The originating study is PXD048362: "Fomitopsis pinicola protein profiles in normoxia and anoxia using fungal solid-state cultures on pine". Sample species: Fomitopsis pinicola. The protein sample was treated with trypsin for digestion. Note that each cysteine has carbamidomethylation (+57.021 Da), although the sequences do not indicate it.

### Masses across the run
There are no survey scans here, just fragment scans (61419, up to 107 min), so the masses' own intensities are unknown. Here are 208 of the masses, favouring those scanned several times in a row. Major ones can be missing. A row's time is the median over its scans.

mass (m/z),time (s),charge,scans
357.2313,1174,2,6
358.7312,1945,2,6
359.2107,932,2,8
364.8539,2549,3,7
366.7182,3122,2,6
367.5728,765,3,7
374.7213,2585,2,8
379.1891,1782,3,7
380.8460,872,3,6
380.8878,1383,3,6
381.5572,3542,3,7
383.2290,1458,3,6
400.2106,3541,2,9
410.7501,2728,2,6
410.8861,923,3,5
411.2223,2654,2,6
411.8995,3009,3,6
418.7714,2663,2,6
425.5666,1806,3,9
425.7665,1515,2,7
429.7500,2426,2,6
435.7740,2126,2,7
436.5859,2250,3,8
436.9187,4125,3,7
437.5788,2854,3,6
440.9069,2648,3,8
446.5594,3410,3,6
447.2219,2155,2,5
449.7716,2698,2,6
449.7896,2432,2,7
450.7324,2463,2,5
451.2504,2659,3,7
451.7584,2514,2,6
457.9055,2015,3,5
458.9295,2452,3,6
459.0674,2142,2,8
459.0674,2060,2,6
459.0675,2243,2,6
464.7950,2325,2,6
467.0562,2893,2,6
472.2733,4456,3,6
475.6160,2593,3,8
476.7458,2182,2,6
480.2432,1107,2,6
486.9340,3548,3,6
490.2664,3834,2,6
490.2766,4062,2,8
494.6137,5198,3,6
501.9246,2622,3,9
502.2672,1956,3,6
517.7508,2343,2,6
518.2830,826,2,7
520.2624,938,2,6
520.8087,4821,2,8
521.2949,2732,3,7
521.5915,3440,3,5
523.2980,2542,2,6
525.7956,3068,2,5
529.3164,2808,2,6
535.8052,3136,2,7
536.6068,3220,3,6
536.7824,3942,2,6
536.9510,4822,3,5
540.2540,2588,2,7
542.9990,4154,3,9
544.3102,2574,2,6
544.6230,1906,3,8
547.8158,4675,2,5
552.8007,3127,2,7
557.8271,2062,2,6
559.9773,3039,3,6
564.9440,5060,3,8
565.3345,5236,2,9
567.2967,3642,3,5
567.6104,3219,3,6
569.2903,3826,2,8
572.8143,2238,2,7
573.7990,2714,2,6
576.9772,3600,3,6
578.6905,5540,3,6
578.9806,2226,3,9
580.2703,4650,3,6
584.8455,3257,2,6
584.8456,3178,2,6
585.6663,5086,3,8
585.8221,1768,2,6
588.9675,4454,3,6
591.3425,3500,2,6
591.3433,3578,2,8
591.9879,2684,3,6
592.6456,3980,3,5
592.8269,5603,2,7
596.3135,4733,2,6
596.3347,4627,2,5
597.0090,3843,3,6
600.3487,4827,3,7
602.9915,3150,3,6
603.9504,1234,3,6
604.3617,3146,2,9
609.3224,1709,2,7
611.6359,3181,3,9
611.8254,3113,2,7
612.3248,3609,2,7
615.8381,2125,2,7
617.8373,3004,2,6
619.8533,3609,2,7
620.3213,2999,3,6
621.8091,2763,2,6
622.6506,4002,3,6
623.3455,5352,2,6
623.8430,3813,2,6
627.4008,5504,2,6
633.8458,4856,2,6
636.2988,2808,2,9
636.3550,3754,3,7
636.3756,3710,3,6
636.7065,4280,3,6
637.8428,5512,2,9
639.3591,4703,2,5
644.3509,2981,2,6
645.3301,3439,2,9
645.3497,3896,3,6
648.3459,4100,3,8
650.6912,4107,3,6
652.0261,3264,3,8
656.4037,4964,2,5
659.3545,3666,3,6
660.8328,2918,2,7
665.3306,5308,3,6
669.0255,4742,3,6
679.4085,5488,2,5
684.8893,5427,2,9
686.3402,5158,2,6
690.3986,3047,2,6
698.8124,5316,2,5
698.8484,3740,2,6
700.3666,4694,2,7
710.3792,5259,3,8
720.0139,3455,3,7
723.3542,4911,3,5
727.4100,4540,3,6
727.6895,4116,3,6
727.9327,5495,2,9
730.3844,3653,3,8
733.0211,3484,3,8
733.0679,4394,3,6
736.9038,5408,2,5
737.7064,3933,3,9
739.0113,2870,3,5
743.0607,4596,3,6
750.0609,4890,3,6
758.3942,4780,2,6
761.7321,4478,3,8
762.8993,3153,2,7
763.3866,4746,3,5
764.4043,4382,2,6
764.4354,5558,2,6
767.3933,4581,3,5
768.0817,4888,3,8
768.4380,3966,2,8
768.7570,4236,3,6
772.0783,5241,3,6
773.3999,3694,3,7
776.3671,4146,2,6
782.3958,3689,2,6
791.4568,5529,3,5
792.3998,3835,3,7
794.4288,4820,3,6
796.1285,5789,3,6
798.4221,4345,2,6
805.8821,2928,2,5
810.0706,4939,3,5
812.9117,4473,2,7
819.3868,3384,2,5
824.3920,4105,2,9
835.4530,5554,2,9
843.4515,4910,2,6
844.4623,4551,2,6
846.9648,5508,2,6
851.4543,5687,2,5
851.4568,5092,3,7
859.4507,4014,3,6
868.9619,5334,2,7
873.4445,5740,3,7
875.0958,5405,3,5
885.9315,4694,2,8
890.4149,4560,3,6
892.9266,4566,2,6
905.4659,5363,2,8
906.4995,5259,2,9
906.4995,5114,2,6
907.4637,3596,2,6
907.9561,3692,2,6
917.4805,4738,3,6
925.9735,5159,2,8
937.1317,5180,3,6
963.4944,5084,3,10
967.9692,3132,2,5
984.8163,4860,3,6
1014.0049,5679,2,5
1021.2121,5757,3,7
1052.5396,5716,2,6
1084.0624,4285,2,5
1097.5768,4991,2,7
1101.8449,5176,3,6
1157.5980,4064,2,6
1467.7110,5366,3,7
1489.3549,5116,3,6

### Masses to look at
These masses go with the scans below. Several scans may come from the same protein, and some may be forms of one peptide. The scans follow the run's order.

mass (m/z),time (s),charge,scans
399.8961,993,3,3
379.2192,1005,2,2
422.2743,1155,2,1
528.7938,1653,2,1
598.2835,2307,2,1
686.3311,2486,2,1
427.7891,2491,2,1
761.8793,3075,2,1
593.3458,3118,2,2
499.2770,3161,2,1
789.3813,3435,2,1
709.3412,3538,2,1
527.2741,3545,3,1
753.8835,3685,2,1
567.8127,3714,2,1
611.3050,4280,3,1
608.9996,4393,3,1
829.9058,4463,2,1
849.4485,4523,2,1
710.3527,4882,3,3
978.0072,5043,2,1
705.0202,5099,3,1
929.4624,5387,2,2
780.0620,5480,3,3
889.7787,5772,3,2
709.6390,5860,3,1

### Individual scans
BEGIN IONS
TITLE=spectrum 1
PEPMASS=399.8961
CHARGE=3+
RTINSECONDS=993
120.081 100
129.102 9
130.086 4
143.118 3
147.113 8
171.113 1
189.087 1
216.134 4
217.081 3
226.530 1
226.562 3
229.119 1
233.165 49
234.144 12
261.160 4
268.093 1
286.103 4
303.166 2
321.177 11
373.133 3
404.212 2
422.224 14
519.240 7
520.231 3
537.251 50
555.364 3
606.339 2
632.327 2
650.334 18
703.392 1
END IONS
Match: AVLNPPPPQHK [90%]
Matched peaks: 129.10 -> y1-18; 147.11 -> y1; 130.09 -> y1-17; 143.12 -> a2; 606.34 -> y5; 171.11 -> b2; 703.39 -> y6

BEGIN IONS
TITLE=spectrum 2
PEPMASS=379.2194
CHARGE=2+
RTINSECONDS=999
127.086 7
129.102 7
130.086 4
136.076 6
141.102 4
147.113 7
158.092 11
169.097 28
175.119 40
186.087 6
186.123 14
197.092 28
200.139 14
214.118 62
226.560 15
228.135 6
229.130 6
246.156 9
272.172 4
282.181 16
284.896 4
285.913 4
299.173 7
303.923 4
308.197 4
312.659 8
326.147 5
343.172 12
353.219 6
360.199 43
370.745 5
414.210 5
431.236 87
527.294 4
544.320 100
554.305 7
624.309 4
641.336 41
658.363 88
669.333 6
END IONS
Match: VNLANAR [99%]
Matched peaks: 544.32 -> y5; 658.36 -> y6; 431.24 -> y4; 214.12 -> b2; 360.20 -> y3; 641.34 -> y6-17; 175.12 -> y1; 197.09 -> b2-17; 200.14 -> internal NL-28; 186.12 -> a2; 343.17 -> y3-17; 158.09 -> y1-17; 246.16 -> y2; 299.17 -> internal NLA; 186.09 -> internal AN; 229.13 -> y2-17; 228.14 -> internal NL; 414.21 -> y4-17; 527.29 -> y5-17

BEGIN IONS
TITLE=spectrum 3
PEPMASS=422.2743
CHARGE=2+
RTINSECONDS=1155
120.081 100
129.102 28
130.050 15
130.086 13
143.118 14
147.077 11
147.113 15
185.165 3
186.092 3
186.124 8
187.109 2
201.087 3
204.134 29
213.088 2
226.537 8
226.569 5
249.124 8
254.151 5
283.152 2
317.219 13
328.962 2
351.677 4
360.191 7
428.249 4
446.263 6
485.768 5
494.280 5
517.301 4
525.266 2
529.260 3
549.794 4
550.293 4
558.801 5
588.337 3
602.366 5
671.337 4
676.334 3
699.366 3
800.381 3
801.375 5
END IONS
Match: none found

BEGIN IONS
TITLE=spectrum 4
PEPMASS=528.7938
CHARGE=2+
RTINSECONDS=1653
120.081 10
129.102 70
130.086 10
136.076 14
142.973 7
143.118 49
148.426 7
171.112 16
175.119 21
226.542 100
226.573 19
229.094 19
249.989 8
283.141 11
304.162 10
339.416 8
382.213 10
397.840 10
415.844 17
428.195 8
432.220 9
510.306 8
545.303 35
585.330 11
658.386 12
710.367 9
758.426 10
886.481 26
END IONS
Match: AVNNIIQER [99%]
Matched peaks: 143.12 -> a2; 545.30 -> y4; 886.48 -> y7; 175.12 -> y1; 171.11 -> b2; 658.39 -> y5; 304.16 -> y2; 432.22 -> y3

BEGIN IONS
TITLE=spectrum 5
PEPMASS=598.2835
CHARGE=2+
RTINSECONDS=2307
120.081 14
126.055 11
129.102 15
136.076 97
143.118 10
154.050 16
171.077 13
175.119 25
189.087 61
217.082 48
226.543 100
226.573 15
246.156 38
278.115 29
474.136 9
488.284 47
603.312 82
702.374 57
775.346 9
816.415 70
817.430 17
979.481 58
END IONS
Match: SEYNVDLEAR [99%]
Matched peaks: 136.08 -> imm. Y; 603.31 -> y5; 816.42 -> y7; 189.09 -> a2; 979.48 -> y8; 702.37 -> y6; 217.08 -> b2; 488.28 -> y4; 246.16 -> y2; 278.12 -> internal YN; 175.12 -> y1

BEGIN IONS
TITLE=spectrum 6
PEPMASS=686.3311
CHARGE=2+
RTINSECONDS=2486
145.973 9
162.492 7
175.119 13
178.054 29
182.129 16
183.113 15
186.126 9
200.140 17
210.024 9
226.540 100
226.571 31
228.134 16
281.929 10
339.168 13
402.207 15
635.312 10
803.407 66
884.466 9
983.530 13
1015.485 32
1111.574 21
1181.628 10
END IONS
Match: QVEPDPASEPFR [90%]
Matched peaks: 803.41 -> y7; 1015.49 -> y9; 200.14 -> a2; 228.13 -> b2; 402.21 -> y7^2+; 175.12 -> y1; 339.17 -> b3-18; 635.31 -> y5

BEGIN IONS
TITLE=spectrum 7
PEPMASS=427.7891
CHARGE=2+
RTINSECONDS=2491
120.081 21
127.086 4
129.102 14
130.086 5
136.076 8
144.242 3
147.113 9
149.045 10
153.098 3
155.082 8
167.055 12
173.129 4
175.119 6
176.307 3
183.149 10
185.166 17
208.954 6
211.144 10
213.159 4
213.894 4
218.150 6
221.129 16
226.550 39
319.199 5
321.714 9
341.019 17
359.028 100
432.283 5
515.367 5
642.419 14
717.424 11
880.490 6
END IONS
Match: IVPIITAK [99%]
Matched peaks: 185.17 -> a2; 642.42 -> y6; 129.10 -> y1-18; 321.71 -> y6^2+; 147.11 -> y1; 218.15 -> y2; 130.09 -> y1-17; 432.28 -> y4; 319.20 -> y3; 213.16 -> b2

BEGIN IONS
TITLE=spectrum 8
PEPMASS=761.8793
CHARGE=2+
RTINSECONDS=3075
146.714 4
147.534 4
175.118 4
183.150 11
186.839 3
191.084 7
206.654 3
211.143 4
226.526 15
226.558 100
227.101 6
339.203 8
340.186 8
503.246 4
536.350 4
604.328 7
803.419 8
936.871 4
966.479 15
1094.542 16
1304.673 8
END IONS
Match: M(+15.99)APIQYAQGVAMAR [90%]
Matched peaks: 1094.54 -> y10; 966.48 -> y9; 1304.67 -> y12; 803.42 -> y8; 339.20 -> internal PIQ; 604.33 -> y6; 191.08 -> a2; 175.12 -> y1

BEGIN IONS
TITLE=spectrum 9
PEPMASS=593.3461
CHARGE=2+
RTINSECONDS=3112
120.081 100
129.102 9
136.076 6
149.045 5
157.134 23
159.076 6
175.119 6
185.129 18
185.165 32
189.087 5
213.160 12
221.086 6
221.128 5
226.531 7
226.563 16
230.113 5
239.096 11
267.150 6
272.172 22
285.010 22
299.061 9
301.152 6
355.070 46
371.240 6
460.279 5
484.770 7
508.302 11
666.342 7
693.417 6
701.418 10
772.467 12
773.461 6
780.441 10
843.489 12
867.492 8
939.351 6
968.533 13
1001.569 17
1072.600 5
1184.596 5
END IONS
Match: IASAAALQALEK [99%]
Matched peaks: 157.13 -> a2; 185.13 -> b2; 1001.57 -> y10; 843.49 -> y8; 772.47 -> y7; 701.42 -> y6; 129.10 -> y1-18; 460.28 -> y4; 1072.60 -> y11

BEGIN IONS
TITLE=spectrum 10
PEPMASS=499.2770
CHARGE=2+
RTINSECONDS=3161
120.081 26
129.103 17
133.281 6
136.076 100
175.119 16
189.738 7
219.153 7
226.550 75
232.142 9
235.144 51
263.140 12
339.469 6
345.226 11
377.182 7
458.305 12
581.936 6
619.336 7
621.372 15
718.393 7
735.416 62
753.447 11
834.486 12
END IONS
Match: YVNYLLGR [99%]
Matched peaks: 136.08 -> imm. Y; 735.42 -> y6; 235.14 -> a2; 175.12 -> y1; 621.37 -> y5; 458.31 -> y4; 263.14 -> b2; 834.49 -> y7; 345.23 -> y3; 232.14 -> y2; 377.18 -> b3; 718.39 -> y6-17

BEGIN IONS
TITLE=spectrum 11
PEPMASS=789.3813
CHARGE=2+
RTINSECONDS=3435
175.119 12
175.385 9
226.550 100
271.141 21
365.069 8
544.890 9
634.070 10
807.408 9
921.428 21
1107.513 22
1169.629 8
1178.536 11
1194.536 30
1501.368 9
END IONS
Match: VGNLSWNTTDDSLR [90%]
Matched peaks: 1194.54 -> y10; 1107.51 -> y9; 921.43 -> y8; 271.14 -> b3; 175.12 -> y1

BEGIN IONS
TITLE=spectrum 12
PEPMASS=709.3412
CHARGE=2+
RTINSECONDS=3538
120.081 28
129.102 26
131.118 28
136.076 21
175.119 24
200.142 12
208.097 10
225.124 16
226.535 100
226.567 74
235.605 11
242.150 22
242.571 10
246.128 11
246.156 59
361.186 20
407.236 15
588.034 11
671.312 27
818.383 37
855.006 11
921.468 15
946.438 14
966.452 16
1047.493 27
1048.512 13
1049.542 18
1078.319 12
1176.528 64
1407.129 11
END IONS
Match: IQETQFFYDAR [99%]
Matched peaks: 1176.53 -> y9; 246.16 -> y2; 818.38 -> y6; 120.08 -> imm. F; 1047.49 -> y8; 671.31 -> y5; 175.12 -> y1; 242.15 -> b2; 136.08 -> imm. Y; 361.19 -> y3; 225.12 -> b2-17; 946.44 -> y7

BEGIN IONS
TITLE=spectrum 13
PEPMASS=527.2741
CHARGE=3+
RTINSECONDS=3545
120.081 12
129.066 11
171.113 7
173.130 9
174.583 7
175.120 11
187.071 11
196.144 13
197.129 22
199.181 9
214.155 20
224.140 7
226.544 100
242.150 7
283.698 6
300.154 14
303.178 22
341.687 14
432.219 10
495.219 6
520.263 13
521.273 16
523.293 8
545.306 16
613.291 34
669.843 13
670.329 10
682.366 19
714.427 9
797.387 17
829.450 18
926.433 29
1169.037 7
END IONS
Match: QIAEVEVPSSDHLR [75%]
Matched peaks: 214.16 -> a2; 521.27 -> precursor-18^3+; 669.84 -> y12^2+; 520.26 -> y9^2+; 175.12 -> y1; 670.33 -> b6; 523.29 -> b5-18; 224.14 -> b2-18; 242.15 -> b2

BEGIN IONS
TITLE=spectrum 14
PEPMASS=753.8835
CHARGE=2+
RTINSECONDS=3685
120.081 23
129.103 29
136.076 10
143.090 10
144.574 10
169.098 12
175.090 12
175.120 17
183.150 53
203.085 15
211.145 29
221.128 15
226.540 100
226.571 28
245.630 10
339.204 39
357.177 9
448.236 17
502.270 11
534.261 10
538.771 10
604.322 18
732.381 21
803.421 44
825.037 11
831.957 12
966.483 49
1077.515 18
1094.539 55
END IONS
Relative to scan 8, the neutral mass is about 15.99 Da lighter. The peaks in common include that scan's y1, y6, y8, y9 and y10.
Match: MAPIQYAQGVAMAR [99%]
Matched peaks: 1094.54 -> y10; 966.48 -> y9; 803.42 -> y8; 339.20 -> internal PIQ; 732.38 -> y7; 604.32 -> y6; 1077.52 -> y10-17; 175.12 -> y1; 448.24 -> y4; 203.09 -> b2; 175.09 -> a2; 502.27 -> internal PIQY; 136.08 -> imm. Y

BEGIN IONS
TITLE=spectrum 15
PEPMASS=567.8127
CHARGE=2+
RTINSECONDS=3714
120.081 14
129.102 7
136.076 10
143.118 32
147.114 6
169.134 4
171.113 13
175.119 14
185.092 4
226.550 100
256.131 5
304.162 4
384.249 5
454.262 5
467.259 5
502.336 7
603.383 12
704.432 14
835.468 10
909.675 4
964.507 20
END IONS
Match: GIEMTTLTLR [99%]
Matched peaks: 143.12 -> a2; 964.51 -> y8; 175.12 -> y1; 704.43 -> y6; 171.11 -> b2; 603.38 -> y5; 835.47 -> y7; 502.34 -> y4

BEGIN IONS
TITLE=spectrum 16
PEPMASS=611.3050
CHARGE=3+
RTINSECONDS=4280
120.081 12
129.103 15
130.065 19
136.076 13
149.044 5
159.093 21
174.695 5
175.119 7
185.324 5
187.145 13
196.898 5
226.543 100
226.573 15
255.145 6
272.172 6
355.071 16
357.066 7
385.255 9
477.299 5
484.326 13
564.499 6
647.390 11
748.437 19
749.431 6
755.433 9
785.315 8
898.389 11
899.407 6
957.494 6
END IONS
Match: TASHSEDGLWTYVIPR [99%]
Matched peaks: 159.09 -> imm. W; 748.44 -> y6; 484.33 -> y4; 136.08 -> imm. Y; 647.39 -> y5; 898.39 -> b9; 385.26 -> y3; 785.32 -> b8; 175.12 -> y1; 255.15 -> y2-17; 272.17 -> y2

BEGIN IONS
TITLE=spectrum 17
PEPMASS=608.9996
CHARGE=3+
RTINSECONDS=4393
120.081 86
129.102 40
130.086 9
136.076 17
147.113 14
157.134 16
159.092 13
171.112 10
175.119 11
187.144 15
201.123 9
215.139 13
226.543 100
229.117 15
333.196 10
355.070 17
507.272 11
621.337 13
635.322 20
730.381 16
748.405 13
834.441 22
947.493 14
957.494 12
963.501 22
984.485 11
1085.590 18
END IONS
Match: VGHVNQIIEGGVDLFAR picked at isotope +1 [90%]
Matched peaks: 120.08 -> imm. F; 129.10 -> a2; 834.44 -> y8; 963.50 -> y9; 635.32 -> b6; 229.12 -> internal DL; 621.34 -> y5; 748.41 -> b7; 175.12 -> y1; 507.27 -> b5; 201.12 -> internal DL-28

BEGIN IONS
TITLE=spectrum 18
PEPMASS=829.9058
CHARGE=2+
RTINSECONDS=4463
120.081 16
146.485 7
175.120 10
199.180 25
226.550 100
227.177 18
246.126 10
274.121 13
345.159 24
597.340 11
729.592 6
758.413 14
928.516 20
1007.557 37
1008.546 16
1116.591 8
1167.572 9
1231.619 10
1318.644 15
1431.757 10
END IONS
Match: CLAFCPELAPPEVR [90%]
Matched peaks: 1007.56 -> y9; 345.16 -> b3; 120.08 -> imm. F; 274.12 -> b2; 597.34 -> y5; 175.12 -> y1; 246.13 -> a2; 1167.57 -> y10

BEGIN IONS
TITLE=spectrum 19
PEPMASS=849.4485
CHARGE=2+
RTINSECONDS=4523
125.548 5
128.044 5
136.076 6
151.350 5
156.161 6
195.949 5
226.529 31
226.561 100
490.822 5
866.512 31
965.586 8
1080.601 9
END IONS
Match: AASAGM(+15.99)LDVPLPELAAR [60%]
Matched peaks: 866.51 -> y8; 1080.60 -> y10; 965.59 -> y9

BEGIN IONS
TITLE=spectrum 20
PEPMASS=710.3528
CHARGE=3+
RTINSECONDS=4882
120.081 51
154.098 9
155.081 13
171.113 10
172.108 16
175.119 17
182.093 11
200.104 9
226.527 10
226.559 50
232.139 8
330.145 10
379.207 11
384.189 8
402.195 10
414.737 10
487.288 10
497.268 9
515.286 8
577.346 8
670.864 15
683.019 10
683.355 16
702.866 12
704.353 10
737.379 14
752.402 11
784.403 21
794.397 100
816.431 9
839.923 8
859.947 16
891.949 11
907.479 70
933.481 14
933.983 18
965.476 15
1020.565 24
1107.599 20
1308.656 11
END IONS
Match: QAFSQYGNILDSIVM(+15.99)RDR [90%]
Matched peaks: 120.08 -> imm. F; 784.40 -> y13^2+; 933.98 -> y16-64^2+ 13C; 175.12 -> y1; 172.11 -> a2; 859.95 -> y15-64^2+; 965.48 -> y16^2+; 933.48 -> y16-64^2+; 702.87 -> y12^2+; 182.09 -> b2-18; 891.95 -> y15^2+; 752.40 -> y13-64^2+; 704.35 -> precursor-18^3+; 330.15 -> b3-17; 200.10 -> b2; 839.92 -> y14-17^2+

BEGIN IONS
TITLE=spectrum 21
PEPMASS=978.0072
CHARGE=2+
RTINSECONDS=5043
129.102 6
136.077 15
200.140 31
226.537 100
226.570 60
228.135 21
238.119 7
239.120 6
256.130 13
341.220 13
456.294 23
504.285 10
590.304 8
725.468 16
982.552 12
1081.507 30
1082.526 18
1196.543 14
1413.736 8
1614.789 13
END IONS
Match: NIISDDDSLQEGVLPALR [90%]
Matched peaks: 200.14 -> a2; 456.29 -> y4; 228.14 -> b2; 725.47 -> y7; 341.22 -> b3; 1614.79 -> y15

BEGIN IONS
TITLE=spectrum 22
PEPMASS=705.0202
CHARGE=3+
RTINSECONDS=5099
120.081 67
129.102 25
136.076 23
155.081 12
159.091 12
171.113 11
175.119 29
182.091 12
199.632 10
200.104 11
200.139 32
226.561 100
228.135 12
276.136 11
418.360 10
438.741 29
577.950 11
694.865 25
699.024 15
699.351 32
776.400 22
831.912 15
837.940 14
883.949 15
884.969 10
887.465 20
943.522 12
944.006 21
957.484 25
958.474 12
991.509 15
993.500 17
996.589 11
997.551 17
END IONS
Compared with scan 20, the neutral mass is about 16.00 Da lighter. The peaks in common include that scan's b2 and y1. Shifted by that mass, divided by the ion's charge: that scan's y12^2+ to 694.87, y13^2+ to 776.40, y15^2+ to 883.95, y16^2+ to 957.48.
Match: QAFSQYGNILDSIVMRDR [90%]
Matched peaks: 120.08 -> imm. F; 200.14 -> internal NI-28; 699.35 -> precursor-17^3+; 175.12 -> y1; 438.74 -> y7^2+; 694.87 -> y12^2+; 957.48 -> y16^2+; 136.08 -> imm. Y; 776.40 -> y13^2+; 883.95 -> y15^2+; 831.91 -> y14-17^2+; 699.02 -> precursor-18^3+; 991.51 -> y8; 182.09 -> b2-18; 228.14 -> internal NI; 200.10 -> b2

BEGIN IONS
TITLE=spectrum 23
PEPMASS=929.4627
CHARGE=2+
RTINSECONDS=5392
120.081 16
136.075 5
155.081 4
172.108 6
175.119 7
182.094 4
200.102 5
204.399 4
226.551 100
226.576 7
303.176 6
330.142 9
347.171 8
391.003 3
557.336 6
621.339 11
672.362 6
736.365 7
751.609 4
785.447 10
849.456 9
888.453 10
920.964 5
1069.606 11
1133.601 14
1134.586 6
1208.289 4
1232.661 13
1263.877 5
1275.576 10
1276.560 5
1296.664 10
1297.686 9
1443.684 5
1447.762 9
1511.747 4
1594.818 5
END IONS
Relative to scan 22, the neutral mass is about 255.13 Da lighter. Shared peaks include scan 22's b2 and y1. Shifted by that mass: that scan's y8 to 736.37 (y6 here).
Match: QAFSQYGNILDSIVM(+15.99)R [99%]
Matched peaks: 120.08 -> imm. F; 1133.60 -> y10; 1232.66 -> y11-64; 1069.61 -> y10-64; 621.34 -> y5; 785.45 -> y7-64; 1296.66 -> y11; 849.46 -> y7; 1447.76 -> y13-64; 330.14 -> b3-17; 347.17 -> b3; 736.37 -> y6; 175.12 -> y1; 172.11 -> a2; 200.10 -> b2; 136.08 -> imm. Y; 1594.82 -> y14-64; 1511.75 -> y13; 182.09 -> b2-18

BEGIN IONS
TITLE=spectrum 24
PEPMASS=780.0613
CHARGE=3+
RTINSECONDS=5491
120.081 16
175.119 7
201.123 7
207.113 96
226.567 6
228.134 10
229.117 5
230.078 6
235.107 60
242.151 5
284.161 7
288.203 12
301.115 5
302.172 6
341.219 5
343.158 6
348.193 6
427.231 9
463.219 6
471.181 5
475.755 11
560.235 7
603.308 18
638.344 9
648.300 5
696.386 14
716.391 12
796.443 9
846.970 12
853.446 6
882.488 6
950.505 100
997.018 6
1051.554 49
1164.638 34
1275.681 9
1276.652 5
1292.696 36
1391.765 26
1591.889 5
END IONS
Match: not identified
Seems to contain ions of: SFLDNATSIVQLTPHLGEEIR [z=3] - 175.12 -> y1; 235.11 -> b2; 288.20 -> y2; 348.19 -> b3; 463.22 -> b4; 603.31 -> y5; 648.30 -> b6; 716.39 -> y6; 950.51 -> y8; 1051.55 -> y9; 1164.64 -> y10; 1292.70 -> y11; 1391.77 -> y12; 1591.89 -> y14

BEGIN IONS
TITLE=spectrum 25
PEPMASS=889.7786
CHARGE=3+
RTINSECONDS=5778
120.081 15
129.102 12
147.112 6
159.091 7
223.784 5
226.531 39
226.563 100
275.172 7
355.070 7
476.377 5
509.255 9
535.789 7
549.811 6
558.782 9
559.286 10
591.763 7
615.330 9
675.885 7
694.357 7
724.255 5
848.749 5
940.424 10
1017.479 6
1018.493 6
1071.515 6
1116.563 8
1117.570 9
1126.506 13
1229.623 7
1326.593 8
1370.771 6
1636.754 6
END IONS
Match: QGTKPATEGFVLIAQWMDGTNFQK [90%]
Matched peaks: 120.08 -> imm. F; 1126.51 -> y9; 129.10 -> y1-18; 559.29 -> b11^2+ 13C; 940.42 -> y8; 509.26 -> b10^2+; 1117.57 -> b11 13C; 558.78 -> b11^2+; 615.33 -> b12^2+; 1116.56 -> b11; 159.09 -> imm. W; 694.36 -> y6; 275.17 -> y2; 147.11 -> y1

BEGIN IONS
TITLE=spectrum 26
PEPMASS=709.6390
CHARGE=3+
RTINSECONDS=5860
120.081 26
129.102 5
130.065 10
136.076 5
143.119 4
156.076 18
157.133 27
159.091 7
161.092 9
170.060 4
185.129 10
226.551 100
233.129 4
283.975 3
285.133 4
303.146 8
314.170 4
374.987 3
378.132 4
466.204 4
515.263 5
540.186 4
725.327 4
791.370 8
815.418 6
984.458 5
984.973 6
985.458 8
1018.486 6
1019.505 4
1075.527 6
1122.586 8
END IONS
Match: not identified

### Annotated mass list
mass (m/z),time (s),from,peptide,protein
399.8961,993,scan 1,AVLNPPPPQHK,Small GTPase rac1p (S8EI58)
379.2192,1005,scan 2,VNLANAR,RRM domain-containing protein (S8FWH4)
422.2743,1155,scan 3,unknown,-
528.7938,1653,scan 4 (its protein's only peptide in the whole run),AVNNIIQER,Kinase-like protein (A0A165RH11) (rests on one peptide)
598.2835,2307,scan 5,SEYNVDLEAR,F-actin-capping protein subunit alpha (S8E4Y4)
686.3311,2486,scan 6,QVEPDPASEPFR,F-actin-capping protein subunit alpha (S8E4Y4)
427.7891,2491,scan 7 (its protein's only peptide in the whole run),IVPIITAK,Translation initiation factor eIF2B subunit epsilon (A0A165PHG2) (rests on one peptide)
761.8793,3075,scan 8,M(+15.99)APIQYAQGVAMAR,Small GTPase rac1p (S8EI58)
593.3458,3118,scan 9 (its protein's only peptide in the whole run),IASAAALQALEK,CCT-beta (A0A165L646) (rests on one peptide)
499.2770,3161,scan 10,YVNYLLGR,FAD dependent oxidoreductase domain-containing protein (S8DUY4)
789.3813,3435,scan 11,VGNLSWNTTDDSLR,RRM domain-containing protein (S8FWH4)
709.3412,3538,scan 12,IQETQFFYDAR,FAD dependent oxidoreductase domain-containing protein (S8DUY4)
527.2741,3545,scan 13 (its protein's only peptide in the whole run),QIAEVEVPSSDHLR (uncertain),"Uncharacterized protein (A0A165M9I2), if the peptide is right (rests on one peptide)"
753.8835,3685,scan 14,MAPIQYAQGVAMAR,Small GTPase rac1p (S8EI58)
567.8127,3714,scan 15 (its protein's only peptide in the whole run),GIEMTTLTLR,Uncharacterized protein (S8E6Q8) (rests on one peptide)
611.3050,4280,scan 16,TASHSEDGLWTYVIPR,FAD dependent oxidoreductase domain-containing protein (S8DUY4)
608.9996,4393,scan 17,VGHVNQIIEGGVDLFAR picked at isotope +1,FAD dependent oxidoreductase domain-containing protein (S8DUY4)
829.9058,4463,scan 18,CLAFCPELAPPEVR,FAD dependent oxidoreductase domain-containing protein (S8DUY4)
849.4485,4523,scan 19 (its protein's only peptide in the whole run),AASAGM(+15.99)LDVPLPELAAR (uncertain),"6-phosphogluconate dehydrogenase C-terminal domain-like protein (A0A165LFC5), if the peptide is right (rests on one peptide)"
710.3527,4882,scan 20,QAFSQYGNILDSIVM(+15.99)RDR,RRM domain-containing protein (S8FWH4)
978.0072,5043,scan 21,NIISDDDSLQEGVLPALR,F-actin-capping protein subunit alpha (S8E4Y4)
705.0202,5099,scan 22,QAFSQYGNILDSIVMRDR,RRM domain-containing protein (S8FWH4)
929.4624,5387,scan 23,QAFSQYGNILDSIVM(+15.99)R,RRM domain-containing protein (S8FWH4)
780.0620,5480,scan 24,unknown,-
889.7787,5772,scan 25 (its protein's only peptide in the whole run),QGTKPATEGFVLIAQWMDGTNFQK,Uncharacterized protein (S8DII7) (rests on one peptide)
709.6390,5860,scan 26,unknown,-

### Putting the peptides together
- Scans 1, 8 and 14: 2 peptides of Small GTPase rac1p (FOMPIDRAFT_1022087, S8EI58, Fomitopsis schrenkii). These scans cover residues 134-147 and 175-185 of its 196 residues.
- Scans 2, 11, 20, 22 and 23: 4 peptides of RRM domain-containing protein (FOMPIDRAFT_1022753, S8FWH4, Fomitopsis schrenkii). These scans cover residues 7-38 and 76-82 of its 150 residues.
- Scans 5, 6 and 21: 3 peptides of F-actin-capping protein subunit alpha (FOMPIDRAFT_152003, S8E4Y4, Fomitopsis schrenkii). These scans cover residues 31-48, 115-126 and 179-188 of its 299 residues.
- Scans 10, 12, 16, 17 and 18: 5 peptides of FAD dependent oxidoreductase domain-containing protein (FOMPIDRAFT_1169055, S8DUY4, Fomitopsis schrenkii). These scans cover residues 86-96, 136-143, 156-172, 222-237 and 269-282 of its 361 residues.